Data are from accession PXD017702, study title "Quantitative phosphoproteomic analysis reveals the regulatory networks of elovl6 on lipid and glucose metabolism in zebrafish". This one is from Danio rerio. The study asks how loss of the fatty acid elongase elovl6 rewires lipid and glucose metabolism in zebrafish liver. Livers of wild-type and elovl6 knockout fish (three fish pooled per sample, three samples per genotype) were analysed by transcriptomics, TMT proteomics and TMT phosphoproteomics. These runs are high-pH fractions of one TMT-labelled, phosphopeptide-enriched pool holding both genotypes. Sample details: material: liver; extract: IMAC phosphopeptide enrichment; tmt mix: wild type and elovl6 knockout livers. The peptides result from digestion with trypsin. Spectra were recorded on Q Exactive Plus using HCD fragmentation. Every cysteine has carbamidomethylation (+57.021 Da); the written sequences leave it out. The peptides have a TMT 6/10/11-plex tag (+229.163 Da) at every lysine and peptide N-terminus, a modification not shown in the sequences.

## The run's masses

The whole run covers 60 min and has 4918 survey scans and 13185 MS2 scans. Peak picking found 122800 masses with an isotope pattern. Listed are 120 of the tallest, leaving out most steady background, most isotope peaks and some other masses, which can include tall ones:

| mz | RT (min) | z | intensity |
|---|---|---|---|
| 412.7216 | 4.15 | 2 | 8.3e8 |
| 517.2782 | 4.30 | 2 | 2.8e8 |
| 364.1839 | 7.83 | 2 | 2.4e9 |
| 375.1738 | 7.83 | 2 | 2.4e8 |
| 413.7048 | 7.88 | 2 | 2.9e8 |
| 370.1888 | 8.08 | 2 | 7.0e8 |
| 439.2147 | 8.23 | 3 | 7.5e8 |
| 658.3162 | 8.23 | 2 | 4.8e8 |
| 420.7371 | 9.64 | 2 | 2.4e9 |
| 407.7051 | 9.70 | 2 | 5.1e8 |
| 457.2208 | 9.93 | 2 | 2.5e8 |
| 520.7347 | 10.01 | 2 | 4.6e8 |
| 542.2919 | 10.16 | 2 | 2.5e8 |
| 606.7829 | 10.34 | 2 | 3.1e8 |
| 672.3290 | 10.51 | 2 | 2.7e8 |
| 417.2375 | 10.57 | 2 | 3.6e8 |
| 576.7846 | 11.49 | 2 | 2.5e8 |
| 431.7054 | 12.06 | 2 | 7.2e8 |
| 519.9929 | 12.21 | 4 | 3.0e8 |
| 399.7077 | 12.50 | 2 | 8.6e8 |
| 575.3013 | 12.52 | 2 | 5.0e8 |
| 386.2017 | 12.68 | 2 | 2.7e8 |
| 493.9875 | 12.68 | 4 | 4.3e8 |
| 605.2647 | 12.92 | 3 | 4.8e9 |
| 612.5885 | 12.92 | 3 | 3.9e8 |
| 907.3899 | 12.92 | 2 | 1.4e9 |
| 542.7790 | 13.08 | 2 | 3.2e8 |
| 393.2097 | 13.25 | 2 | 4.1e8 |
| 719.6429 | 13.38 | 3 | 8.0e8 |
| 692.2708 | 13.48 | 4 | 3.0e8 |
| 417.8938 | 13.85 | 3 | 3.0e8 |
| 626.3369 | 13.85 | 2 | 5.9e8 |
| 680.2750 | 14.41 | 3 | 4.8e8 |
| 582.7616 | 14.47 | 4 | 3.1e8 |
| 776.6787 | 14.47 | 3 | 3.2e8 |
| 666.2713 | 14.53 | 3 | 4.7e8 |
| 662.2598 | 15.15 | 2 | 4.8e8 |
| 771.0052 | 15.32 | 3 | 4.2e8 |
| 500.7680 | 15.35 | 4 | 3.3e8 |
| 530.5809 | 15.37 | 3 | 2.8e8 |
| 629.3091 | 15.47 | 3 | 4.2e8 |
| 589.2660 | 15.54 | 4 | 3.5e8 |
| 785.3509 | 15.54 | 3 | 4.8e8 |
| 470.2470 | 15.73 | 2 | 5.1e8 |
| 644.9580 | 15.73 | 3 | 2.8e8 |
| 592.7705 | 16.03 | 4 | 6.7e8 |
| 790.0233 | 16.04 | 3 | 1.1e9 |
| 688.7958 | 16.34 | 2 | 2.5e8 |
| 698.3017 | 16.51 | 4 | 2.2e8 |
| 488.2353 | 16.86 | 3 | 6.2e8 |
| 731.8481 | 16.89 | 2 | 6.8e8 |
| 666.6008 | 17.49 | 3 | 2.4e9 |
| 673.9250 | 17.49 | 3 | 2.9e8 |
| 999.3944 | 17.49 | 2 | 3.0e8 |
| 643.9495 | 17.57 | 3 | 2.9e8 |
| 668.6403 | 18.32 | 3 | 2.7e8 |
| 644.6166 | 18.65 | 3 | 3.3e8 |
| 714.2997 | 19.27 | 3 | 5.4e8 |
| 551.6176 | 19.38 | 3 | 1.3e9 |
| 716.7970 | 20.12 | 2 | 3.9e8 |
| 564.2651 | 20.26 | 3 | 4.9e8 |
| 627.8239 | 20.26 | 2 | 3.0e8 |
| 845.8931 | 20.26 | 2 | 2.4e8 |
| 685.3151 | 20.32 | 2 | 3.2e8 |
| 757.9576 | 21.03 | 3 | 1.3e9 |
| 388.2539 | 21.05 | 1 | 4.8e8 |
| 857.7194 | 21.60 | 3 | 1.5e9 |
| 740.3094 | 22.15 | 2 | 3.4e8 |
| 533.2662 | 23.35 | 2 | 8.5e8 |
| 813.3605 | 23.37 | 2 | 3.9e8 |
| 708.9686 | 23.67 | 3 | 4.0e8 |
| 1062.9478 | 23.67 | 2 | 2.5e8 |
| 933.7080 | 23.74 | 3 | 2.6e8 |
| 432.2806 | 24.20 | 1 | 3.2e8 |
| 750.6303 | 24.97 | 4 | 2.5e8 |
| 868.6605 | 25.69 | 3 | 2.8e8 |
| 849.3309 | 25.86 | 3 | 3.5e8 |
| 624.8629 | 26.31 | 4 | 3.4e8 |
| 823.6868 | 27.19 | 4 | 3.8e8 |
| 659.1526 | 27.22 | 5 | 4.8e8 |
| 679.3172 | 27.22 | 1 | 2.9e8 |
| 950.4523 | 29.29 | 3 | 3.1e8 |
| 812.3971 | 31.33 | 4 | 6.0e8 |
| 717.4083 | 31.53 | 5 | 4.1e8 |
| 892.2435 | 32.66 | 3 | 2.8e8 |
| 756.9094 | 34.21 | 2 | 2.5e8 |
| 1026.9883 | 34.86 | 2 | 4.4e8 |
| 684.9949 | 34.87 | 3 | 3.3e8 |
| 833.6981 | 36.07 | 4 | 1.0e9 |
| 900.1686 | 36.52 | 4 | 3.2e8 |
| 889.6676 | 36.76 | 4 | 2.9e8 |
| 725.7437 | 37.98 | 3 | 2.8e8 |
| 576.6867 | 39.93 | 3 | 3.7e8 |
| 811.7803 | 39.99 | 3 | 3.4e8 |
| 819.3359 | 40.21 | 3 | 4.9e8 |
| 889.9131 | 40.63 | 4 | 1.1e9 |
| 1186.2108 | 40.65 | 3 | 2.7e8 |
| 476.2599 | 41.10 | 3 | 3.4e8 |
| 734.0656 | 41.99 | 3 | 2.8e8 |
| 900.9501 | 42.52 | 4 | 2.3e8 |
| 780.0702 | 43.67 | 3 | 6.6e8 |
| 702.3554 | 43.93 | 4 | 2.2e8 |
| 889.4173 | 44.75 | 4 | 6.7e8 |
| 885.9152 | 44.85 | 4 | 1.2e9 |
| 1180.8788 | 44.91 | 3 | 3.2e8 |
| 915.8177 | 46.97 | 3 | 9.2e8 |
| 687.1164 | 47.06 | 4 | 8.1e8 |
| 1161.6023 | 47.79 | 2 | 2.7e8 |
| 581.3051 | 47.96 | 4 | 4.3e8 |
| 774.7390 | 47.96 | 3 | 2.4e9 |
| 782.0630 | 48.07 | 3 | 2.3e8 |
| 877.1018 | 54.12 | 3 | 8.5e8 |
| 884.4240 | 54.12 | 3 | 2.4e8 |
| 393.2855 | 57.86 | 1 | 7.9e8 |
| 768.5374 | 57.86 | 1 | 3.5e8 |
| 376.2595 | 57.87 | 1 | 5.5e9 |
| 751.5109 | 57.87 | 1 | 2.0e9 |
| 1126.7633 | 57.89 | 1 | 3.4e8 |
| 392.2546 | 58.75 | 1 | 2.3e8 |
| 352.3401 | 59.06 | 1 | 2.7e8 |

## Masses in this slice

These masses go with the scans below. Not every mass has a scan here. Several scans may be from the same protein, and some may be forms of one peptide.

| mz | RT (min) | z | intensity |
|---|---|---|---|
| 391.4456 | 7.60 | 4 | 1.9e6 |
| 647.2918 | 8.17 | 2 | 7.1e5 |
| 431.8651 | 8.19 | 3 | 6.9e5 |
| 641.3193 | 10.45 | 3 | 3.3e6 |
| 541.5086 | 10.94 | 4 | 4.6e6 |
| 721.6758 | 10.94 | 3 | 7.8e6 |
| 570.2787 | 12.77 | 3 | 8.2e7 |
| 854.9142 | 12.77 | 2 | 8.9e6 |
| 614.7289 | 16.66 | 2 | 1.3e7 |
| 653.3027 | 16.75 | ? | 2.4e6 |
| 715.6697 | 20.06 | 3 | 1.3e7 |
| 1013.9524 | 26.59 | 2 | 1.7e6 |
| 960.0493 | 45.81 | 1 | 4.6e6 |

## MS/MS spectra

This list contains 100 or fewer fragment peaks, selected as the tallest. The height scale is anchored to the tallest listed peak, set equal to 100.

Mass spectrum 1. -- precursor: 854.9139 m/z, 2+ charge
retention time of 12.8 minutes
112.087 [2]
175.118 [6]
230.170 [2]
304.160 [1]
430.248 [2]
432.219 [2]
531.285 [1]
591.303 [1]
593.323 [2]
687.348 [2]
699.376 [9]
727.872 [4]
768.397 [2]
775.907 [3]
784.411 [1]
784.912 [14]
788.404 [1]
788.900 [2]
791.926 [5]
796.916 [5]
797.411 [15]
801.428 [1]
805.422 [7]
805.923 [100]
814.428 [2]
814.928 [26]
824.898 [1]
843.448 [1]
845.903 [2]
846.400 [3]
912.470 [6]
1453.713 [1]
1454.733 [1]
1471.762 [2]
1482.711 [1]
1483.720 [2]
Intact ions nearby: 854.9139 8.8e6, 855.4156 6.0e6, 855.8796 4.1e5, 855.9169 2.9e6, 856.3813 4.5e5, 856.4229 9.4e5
Assignment: AEQERS[Phospho]PAVQER (99%)
Source protein: Zinc finger CCCH domain-containing protein 13 isoform X1 (zc3h13, A0AC58J6R4)
Explained peaks:
175.12 → y1
304.16 → y2
432.22 → y3
531.29 → y4
699.38 → y6
430.25 → b2
687.35 → b4
843.45 → b5
768.40 → y7-H3PO4
591.30 → y10-H3PO4²⁺
912.47 → b6-H3PO4
805.92 → parent-H3PO4²⁺
845.90 → parent-H2O²⁺
846.40 → parent-NH3²⁺
112.09 → immonium R-NH3
230.17 → whole tag

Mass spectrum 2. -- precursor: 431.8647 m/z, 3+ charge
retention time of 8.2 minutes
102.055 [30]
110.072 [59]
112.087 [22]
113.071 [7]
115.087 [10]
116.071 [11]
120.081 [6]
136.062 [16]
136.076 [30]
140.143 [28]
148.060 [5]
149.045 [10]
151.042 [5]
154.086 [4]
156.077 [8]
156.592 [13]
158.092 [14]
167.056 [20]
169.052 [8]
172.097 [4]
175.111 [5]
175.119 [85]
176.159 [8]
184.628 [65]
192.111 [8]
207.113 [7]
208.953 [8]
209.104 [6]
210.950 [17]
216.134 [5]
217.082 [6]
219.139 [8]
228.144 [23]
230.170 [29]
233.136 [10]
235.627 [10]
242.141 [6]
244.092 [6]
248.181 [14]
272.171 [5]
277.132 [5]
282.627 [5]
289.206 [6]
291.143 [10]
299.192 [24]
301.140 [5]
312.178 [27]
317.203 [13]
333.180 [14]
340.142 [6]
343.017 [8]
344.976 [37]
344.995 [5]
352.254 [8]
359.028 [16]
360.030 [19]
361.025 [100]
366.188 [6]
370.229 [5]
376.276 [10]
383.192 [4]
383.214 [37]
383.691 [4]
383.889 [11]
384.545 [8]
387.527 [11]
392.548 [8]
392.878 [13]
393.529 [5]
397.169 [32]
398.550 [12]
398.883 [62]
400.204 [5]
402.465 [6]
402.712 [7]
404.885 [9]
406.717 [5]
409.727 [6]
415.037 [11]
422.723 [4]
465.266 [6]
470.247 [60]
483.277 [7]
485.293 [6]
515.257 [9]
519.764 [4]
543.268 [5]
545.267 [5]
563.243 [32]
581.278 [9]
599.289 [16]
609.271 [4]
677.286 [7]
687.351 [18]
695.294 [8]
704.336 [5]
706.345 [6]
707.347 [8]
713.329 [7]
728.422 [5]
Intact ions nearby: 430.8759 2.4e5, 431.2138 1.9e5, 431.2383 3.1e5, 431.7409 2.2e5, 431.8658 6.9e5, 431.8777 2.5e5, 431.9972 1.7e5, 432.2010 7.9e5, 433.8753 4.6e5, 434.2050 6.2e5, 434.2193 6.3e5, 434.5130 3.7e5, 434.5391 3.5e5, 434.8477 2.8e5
Assignment: S[Phospho]PSNESAHR (98%)
Source protein: Zinc finger CCCH domain-containing protein 13 isoform X1 (zc3h13, A0AC58J6R4)
Explained peaks:
175.12 → y1
312.18 → y2
156.59 → y2²⁺
383.21 → y3
192.11 → y3²⁺
470.25 → y4
235.63 → y4²⁺
599.29 → y5
713.33 → y6
397.17 → b1
695.29 → b4
158.09 → y1-NH3
366.19 → y3-NH3
581.28 → y5-H2O
291.14 → y5-H2O²⁺
483.28 → b3-H3PO4
563.24 → b3-H2O
677.29 → b4-H2O
102.06 → immonium E
110.07 → immonium H
112.09 → immonium R-NH3
230.17 → whole tag

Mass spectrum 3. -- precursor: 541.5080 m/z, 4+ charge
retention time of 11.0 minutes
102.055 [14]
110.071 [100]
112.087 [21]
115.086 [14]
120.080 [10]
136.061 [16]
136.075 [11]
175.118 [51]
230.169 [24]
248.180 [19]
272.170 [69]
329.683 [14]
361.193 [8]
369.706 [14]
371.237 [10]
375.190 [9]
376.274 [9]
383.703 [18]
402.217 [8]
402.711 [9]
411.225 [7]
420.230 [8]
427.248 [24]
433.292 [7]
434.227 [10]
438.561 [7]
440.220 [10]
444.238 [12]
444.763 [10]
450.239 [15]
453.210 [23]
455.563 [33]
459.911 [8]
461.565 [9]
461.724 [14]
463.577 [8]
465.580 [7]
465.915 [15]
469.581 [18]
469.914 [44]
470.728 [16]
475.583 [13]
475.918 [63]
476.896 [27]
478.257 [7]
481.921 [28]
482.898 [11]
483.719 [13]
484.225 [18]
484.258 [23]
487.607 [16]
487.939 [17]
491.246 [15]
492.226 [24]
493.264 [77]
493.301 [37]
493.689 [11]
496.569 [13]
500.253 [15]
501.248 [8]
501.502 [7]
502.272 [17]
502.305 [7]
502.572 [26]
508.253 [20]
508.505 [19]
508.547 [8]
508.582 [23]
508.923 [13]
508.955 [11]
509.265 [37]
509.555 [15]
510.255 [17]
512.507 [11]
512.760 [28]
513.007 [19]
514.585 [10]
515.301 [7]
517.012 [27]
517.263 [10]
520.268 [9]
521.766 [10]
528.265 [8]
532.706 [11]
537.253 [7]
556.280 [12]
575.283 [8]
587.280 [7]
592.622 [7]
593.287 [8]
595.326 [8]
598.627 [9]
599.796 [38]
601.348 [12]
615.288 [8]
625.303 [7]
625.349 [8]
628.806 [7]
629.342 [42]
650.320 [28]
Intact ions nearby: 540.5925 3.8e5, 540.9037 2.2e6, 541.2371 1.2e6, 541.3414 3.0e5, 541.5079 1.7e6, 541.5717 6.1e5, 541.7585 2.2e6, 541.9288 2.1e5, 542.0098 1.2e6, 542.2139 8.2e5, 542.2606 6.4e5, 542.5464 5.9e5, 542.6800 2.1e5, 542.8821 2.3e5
Assignment: VEGNHTSGSTQSPGRS[Phospho]PR (95%)
Source protein: ELKS/Rab6-interacting/CAST family member 1 isoform X1 (erc1b, A0A8M9Q0Z2)
Explained peaks:
175.12 → y1
272.17 → y2
515.30 → b3
629.34 → b4
383.70 → b5²⁺
434.23 → b6²⁺
369.71 → y7-H3PO4²⁺
484.26 → y9-H3PO4²⁺
556.28 → y11-H3PO4²⁺
599.80 → y12-H3PO4²⁺
650.32 → y13-H3PO4²⁺
375.19 → b5-NH3²⁺
601.35 → a4
517.01 → parent-H3PO4⁴⁺
537.25 → parent-NH3⁴⁺
102.06 → immonium E
110.07 → immonium H
112.09 → immonium R-NH3
230.17 → whole tag
517.26 → parent-H3PO4⁴⁺+i

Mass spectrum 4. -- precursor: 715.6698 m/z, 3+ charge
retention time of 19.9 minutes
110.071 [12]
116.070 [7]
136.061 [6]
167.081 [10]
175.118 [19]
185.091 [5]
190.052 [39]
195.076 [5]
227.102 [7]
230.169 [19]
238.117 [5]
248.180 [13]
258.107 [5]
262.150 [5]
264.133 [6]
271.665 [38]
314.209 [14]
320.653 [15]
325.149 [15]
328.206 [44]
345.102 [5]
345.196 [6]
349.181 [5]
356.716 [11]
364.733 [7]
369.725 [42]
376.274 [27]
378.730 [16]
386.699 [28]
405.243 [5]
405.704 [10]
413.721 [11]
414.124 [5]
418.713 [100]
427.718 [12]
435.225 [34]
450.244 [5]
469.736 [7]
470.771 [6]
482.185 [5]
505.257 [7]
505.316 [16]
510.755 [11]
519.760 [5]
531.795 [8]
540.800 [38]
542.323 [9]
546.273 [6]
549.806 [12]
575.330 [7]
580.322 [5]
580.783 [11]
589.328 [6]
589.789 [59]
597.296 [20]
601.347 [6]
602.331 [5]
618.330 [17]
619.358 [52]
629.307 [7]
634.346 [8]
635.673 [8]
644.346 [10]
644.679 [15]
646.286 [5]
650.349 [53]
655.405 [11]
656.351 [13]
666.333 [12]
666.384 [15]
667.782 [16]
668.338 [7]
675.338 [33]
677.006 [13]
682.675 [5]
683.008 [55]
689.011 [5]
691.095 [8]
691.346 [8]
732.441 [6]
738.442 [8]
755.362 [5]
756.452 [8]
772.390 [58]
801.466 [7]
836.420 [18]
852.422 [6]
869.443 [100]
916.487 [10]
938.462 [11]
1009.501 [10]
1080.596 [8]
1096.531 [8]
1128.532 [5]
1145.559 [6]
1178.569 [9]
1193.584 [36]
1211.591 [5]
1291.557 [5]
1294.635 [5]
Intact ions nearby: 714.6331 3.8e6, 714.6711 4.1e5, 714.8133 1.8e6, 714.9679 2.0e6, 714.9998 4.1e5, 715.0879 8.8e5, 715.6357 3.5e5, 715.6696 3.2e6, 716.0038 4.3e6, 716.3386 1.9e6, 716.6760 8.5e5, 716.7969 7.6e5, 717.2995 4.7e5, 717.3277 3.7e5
Assignment: RSS[Phospho]ITPSAS[Phospho]PPPTQSSR (80%); or RS[Phospho]SITPSAS[Phospho]PPPTQSSR (15%)
Source protein: Zinc finger CCCH domain-containing protein 13 isoform X1 (zc3h13, A0AC58J6R4)
Explained peaks for the leading candidate:
175.12 → y1
262.15 → y2
349.18 → y3
675.34 → y6
772.39 → y7
386.70 → y7²⁺
869.44 → y8
435.23 → y8²⁺
1291.56 → y12
646.29 → y12²⁺
320.65 → b3²⁺
427.72 → b5²⁺
519.76 → b7²⁺
755.36 → y7-NH3
852.42 → y8-NH3
938.46 → y9-H3PO4
469.74 → y9-H3PO4²⁺
1009.50 → y10-H3PO4
505.26 → y10-H3PO4²⁺
1096.53 → y11-H3PO4
1193.58 → y12-H3PO4
597.30 → y12-H3PO4²⁺
1294.64 → y13-H3PO4
542.32 → b3-H3PO4
271.67 → b3-H3PO4²⁺
655.41 → b4-H3PO4
328.21 → b4-H3PO4²⁺
756.45 → b5-H3PO4
836.42 → b5-H2O
378.73 → b5-H3PO4²⁺
418.71 → b5-H2O²⁺
470.77 → b7-H3PO4²⁺
510.76 → b7-H2O²⁺
546.27 → b8-H2O²⁺
1178.57 → b9-H3PO4
589.79 → b9-H3PO4²⁺
683.01 → parent-H3PO4³⁺
167.08 → internal PS-H2O
185.09 → internal PS
230.17 → whole tag

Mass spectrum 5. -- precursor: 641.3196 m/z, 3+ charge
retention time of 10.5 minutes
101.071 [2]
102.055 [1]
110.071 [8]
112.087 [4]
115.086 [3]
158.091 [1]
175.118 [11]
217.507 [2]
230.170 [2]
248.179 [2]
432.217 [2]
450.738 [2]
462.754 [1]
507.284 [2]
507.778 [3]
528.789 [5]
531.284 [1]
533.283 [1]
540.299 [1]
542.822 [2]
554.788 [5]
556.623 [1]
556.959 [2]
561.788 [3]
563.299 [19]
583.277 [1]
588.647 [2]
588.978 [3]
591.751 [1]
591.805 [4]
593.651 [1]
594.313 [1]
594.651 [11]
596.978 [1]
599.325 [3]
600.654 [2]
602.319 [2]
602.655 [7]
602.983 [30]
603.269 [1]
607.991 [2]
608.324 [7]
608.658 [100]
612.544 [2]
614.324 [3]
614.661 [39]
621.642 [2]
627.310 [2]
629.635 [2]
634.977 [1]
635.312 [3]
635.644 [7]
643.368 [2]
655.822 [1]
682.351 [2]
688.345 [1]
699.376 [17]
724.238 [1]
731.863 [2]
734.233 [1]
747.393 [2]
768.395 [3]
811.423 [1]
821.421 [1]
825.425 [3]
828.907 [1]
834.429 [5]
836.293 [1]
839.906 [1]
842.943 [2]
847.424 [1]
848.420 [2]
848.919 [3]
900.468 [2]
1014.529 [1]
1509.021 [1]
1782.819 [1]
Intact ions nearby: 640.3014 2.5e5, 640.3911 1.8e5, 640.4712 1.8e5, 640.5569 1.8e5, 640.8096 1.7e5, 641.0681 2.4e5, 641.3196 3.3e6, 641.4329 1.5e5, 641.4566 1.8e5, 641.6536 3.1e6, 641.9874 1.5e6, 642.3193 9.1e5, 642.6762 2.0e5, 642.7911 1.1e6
Against scan 1, this peptide measures about 213.12 Da heavier. Recurring here: scan 1's y1, y3, y4 and y6. Moved by the same mass: that scan's b2 to 643.37 (b4 here), b4 to 900.47 (b6 here).
Assignment: GRAEQERS[Phospho]PAVQER (99%)
Source protein: Zinc finger CCCH domain-containing protein 13 isoform X1 (zc3h13, A0AC58J6R4)
Explained peaks:
175.12 → y1
432.22 → y3
531.28 → y4
602.32 → y5
699.38 → y6
643.37 → b4
900.47 → b6
450.74 → b6²⁺
528.79 → b7²⁺
158.09 → y1-NH3
682.35 → y6-NH3
768.40 → y7-H3PO4
462.75 → y8-H3PO4²⁺
655.82 → y11-H3PO4²⁺
563.30 → b8-H3PO4²⁺
825.43 → b13-H3PO4²⁺
608.66 → parent-H3PO4³⁺
635.31 → parent-H2O³⁺
635.64 → parent-NH3³⁺
101.07 → immonium Q
102.06 → immonium E
112.09 → immonium R-NH3
230.17 → whole tag

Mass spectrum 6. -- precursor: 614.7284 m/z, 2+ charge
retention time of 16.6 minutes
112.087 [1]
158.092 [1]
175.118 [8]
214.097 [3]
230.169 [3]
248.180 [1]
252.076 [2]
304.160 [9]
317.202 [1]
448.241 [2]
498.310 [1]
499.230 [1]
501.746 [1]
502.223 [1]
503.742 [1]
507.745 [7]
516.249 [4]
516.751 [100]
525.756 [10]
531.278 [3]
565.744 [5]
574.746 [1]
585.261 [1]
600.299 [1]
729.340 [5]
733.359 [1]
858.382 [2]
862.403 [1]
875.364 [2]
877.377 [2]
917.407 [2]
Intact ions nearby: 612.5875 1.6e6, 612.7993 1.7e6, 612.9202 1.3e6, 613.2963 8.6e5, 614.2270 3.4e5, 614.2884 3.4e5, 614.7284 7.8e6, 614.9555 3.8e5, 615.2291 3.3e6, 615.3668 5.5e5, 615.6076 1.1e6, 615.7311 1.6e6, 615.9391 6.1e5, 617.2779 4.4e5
Assignment: SMT[Phospho]S[Phospho]EER (85%)
Source protein: Zinc finger CCCH domain-containing protein 13 isoform X1 (zc3h13, A0AC58J6R4)
Explained peaks:
175.12 → y1
304.16 → y2
317.20 → b1
448.24 → b2
158.09 → y1-NH3
502.22 → y4-H3PO4
531.28 → b3-H3PO4
565.74 → parent-H3PO4²⁺
112.09 → immonium R-NH3
230.17 → whole tag

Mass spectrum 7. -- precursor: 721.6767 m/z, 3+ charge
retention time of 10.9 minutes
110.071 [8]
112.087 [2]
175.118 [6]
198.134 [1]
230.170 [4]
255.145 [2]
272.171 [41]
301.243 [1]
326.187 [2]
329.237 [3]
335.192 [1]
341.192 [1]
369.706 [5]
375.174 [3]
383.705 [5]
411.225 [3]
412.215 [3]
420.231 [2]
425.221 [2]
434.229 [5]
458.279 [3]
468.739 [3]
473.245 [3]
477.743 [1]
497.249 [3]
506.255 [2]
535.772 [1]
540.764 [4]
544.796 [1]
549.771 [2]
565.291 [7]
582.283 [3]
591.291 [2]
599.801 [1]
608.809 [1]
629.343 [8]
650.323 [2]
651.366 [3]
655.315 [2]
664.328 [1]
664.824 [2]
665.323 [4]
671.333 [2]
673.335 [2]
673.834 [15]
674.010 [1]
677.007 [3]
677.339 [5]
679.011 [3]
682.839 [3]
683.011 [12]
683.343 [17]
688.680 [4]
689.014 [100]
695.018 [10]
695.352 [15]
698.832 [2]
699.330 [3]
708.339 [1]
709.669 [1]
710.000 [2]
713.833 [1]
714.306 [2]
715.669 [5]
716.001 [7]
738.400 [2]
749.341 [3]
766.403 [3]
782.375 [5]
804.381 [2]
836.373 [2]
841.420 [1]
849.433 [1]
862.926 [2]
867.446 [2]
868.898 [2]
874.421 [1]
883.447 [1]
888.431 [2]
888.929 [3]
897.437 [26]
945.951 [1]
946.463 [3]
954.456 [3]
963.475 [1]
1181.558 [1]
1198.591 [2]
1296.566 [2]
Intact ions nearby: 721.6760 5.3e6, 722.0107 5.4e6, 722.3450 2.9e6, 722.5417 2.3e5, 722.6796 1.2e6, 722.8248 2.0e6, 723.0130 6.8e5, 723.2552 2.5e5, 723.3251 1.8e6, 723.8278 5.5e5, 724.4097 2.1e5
Same neutral mass as scan 3, in a different charge state and at about the same time. The peaks in common include scan 3's b4, b5²⁺, b6²⁺, y1 and y2.
Assignment: VEGNHTSGSTQSPGRS[Phospho]PR (99%)
Source protein: ELKS/Rab6-interacting/CAST family member 1 isoform X1 (erc1b, A0A8M9Q0Z2)
Explained peaks:
175.12 → y1
272.17 → y2
749.34 → y6
375.17 → y6²⁺
836.37 → y7
1296.57 → y12
329.24 → b1
458.28 → b2
629.34 → b4
766.40 → b5
383.71 → b5²⁺
867.45 → b6
434.23 → b6²⁺
477.74 → b7²⁺
506.26 → b8²⁺
549.77 → b9²⁺
664.33 → b11²⁺
862.93 → b15²⁺
255.15 → y2-NH3
341.19 → y3-H3PO4
651.37 → y6-H3PO4
326.19 → y6-H3PO4²⁺
738.40 → y7-H3PO4
369.71 → y7-H3PO4²⁺
1198.59 → y12-H3PO4
599.80 → y12-H3PO4²⁺
650.32 → y13-H3PO4²⁺
804.38 → y16-H3PO4²⁺
868.90 → y17-H3PO4²⁺
849.43 → b6-H2O
425.22 → b6-H2O²⁺
468.74 → b7-H2O²⁺
497.25 → b8-H2O²⁺
540.76 → b9-H2O²⁺
591.29 → b10-H2O²⁺
655.32 → b11-H2O²⁺
698.83 → b12-H2O²⁺
699.33 → b12-NH3²⁺
897.44 → b16-H3PO4²⁺
301.24 → a1
689.01 → parent-H3PO4³⁺
715.67 → parent-H2O³⁺
716.00 → parent-NH3³⁺
110.07 → immonium H
112.09 → immonium R-NH3
230.17 → whole tag
664.82 → b11²⁺+i

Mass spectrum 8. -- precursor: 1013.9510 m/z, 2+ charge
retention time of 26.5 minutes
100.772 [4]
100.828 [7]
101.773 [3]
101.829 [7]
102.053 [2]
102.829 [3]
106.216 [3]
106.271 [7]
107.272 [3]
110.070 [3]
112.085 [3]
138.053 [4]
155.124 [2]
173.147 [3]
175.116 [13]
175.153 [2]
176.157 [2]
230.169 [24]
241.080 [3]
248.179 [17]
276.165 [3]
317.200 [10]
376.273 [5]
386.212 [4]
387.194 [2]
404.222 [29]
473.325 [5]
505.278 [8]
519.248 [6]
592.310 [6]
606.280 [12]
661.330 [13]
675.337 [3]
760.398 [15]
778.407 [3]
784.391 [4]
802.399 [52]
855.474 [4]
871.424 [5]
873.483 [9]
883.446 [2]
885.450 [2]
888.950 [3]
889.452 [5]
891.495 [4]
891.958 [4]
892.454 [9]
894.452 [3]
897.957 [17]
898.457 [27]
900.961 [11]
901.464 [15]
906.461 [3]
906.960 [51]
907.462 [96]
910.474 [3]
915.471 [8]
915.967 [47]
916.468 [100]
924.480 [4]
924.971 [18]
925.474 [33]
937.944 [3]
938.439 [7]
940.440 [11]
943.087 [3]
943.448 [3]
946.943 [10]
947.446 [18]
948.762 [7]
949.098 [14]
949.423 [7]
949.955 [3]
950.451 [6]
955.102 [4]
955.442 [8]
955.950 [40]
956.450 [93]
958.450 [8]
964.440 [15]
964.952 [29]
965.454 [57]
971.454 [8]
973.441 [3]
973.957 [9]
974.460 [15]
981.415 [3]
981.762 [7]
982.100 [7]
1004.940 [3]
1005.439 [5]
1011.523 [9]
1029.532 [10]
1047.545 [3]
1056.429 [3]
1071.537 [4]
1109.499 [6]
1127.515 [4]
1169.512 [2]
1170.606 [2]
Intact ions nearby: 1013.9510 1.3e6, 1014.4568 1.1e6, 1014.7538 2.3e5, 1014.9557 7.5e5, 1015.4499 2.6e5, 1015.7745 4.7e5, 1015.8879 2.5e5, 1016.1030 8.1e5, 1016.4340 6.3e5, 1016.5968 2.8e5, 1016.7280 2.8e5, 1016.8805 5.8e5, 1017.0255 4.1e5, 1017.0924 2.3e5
Assignment: SSTSS[Phospho]VISS[Phospho]PVSDQTR (95%)
Source protein: Zinc finger CCCH domain-containing protein 13 isoform X1 (zc3h13, A0AC58J6R4)
Explained peaks:
175.12 → y1
276.17 → y2
404.22 → y3
519.25 → y4
606.28 → y5
802.40 → y7
1056.43 → y9
1169.51 → y10
317.20 → b1
505.28 → b3
592.31 → b4
971.45 → b7
386.21 → y3-H2O
387.19 → y3-NH3
784.39 → y7-H2O
871.42 → y8-H3PO4
958.45 → y9-H3PO4
1071.54 → y10-H3PO4
1170.61 → y11-H3PO4
661.33 → b5-H3PO4
760.40 → b6-H3PO4
873.48 → b7-H3PO4
1127.52 → b9-H3PO4
964.95 → parent-H3PO4²⁺
1004.94 → parent-H2O²⁺
1005.44 → parent-NH3²⁺
112.09 → immonium R-NH3
230.17 → whole tag
965.45 → parent-H3PO4²⁺+i

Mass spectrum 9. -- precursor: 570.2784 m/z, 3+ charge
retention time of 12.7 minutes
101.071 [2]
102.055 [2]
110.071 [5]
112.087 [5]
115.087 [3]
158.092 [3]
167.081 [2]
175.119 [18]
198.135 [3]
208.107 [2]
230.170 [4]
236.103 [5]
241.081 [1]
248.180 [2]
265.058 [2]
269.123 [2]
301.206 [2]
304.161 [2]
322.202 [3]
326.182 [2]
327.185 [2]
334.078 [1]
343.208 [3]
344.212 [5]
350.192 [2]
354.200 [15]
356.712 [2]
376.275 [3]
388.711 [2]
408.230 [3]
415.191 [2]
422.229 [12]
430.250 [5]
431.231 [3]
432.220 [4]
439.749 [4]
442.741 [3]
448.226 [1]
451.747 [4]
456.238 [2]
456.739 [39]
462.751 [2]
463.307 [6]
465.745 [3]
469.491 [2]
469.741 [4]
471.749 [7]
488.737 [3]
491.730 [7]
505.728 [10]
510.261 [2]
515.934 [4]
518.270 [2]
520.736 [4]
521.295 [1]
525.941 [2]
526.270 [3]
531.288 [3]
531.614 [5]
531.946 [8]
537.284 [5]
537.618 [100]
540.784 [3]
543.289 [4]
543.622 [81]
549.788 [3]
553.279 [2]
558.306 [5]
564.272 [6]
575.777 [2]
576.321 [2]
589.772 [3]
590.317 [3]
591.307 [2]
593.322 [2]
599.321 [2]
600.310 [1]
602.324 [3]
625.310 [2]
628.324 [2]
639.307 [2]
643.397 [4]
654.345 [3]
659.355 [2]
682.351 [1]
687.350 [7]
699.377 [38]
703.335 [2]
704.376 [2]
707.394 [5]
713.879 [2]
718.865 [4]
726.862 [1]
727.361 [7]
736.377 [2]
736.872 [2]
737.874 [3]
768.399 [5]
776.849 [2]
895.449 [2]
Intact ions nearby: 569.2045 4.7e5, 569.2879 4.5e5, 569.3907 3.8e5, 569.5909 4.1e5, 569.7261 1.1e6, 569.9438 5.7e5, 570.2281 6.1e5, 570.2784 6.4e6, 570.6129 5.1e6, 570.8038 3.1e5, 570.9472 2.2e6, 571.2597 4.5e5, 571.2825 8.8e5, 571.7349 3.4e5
Same neutral mass as scan 1, at another charge and at about the same time. The peaks in common include scan 1's b2, b4, y1, y2, y3, y4 and y6.
Assignment: AEQERS[Phospho]PAVQER (99%)
Source protein: Zinc finger CCCH domain-containing protein 13 isoform X1 (zc3h13, A0AC58J6R4)
Explained peaks:
175.12 → y1
304.16 → y2
432.22 → y3
531.29 → y4
602.32 → y5
699.38 → y6
350.19 → y6²⁺
301.21 → b1
430.25 → b2
558.31 → b3
687.35 → b4
422.23 → b5²⁺
505.73 → b6²⁺
589.77 → b8²⁺
639.31 → b9²⁺
703.34 → b10²⁺
158.09 → y1-NH3
415.19 → y3-NH3
682.35 → y6-NH3
768.40 → y7-H3PO4
462.75 → y8-H3PO4²⁺
591.31 → y10-H3PO4²⁺
456.74 → b6-H3PO4²⁺
540.78 → b8-H3PO4²⁺
590.32 → b9-H3PO4²⁺
654.35 → b10-H3PO4²⁺
718.87 → b11-H3PO4²⁺
659.36 → a4
537.62 → parent-H3PO4³⁺
564.27 → parent-H2O³⁺
265.06 → internal S[Phospho]P
101.07 → immonium Q
102.06 → immonium E
112.09 → immonium R-NH3
230.17 → whole tag

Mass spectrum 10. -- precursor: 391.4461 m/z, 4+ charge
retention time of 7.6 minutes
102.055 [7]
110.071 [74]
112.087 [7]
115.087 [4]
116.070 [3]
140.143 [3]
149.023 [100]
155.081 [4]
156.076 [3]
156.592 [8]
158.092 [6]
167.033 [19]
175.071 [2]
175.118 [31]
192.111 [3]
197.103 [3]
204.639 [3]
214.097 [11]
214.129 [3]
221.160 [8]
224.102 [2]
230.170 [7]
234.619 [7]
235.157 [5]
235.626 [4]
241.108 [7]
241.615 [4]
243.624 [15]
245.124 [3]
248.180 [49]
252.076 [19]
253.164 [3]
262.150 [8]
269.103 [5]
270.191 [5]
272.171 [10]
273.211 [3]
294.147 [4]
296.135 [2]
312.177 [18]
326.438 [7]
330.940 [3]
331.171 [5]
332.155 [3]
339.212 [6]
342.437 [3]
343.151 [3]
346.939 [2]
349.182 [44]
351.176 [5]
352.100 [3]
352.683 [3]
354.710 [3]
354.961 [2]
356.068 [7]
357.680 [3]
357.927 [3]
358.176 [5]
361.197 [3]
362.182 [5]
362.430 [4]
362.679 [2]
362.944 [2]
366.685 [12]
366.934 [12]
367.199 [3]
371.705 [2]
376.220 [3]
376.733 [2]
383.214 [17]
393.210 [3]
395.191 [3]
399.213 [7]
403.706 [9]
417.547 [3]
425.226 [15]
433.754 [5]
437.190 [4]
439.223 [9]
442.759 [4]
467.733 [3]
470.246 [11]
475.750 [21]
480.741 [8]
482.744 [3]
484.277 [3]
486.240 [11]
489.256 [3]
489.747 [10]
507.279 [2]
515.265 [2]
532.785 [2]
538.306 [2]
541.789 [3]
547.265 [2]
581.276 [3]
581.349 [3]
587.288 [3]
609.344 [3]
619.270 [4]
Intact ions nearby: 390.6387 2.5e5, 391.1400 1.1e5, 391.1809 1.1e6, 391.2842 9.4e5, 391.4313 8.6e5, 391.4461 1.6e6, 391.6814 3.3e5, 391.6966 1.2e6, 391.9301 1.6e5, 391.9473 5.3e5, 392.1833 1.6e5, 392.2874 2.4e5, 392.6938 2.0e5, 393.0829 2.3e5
Compared with scan 2, the neutral mass is about 269.18 Da heavier. The peaks in common include that scan's y1, y2, y2²⁺, y3, y3²⁺, y4 and y4²⁺.
Assignment: LRS[Phospho]PSNESAHR (65%); or LRSPS[Phospho]NESAHR (35%)
Source protein: Zinc finger CCCH domain-containing protein 13 isoform X1 (zc3h13, A0AC58J6R4)
Explained peaks for the leading candidate:
175.12 → y1
312.18 → y2
156.59 → y2²⁺
383.21 → y3
192.11 → y3²⁺
470.25 → y4
235.63 → y4²⁺
482.74 → b6²⁺
547.27 → b7²⁺
158.09 → y1-NH3
581.28 → y5-H2O
376.73 → b5-H3PO4²⁺
433.75 → b6-H3PO4²⁺
541.79 → b8-H3PO4²⁺
296.14 → internal SAH
102.06 → immonium E
110.07 → immonium H
112.09 → immonium R-NH3
230.17 → whole tag

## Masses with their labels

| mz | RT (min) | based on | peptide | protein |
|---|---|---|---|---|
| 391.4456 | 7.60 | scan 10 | LRS[Phospho]PSNESAHR (site uncertain) | zc3h13 |
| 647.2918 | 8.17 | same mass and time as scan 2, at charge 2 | S[Phospho]PSNESAHR | zc3h13 |
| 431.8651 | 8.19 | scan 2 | S[Phospho]PSNESAHR | zc3h13 |
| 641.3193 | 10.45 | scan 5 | GRAEQERS[Phospho]PAVQER | zc3h13 |
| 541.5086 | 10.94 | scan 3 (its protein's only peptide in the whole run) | VEGNHTSGSTQSPGRS[Phospho]PR | erc1b (rests on one peptide) |
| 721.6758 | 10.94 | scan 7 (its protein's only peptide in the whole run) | VEGNHTSGSTQSPGRS[Phospho]PR | erc1b (rests on one peptide) |
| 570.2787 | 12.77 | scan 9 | AEQERS[Phospho]PAVQER | zc3h13 |
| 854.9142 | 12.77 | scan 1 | AEQERS[Phospho]PAVQER | zc3h13 |
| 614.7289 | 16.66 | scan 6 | SMT[Phospho]S[Phospho]EER | zc3h13 |
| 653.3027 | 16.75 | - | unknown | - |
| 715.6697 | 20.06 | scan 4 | RSS[Phospho]ITPSAS[Phospho]PPPTQSSR (site uncertain) | zc3h13 |
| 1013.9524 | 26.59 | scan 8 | SSTSS[Phospho]VISS[Phospho]PVSDQTR | zc3h13 |
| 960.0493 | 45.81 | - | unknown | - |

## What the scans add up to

- Scans 1, 2, 4, 5, 6, 8, 9 and 10: 7 peptides of Zinc finger CCCH domain-containing protein 13 isoform X1 (zc3h13, A0AC58J6R4). These scans cover residues 254-269, 355-361, 434-450, 495-508 and 1268-1278 of its 1760 residues.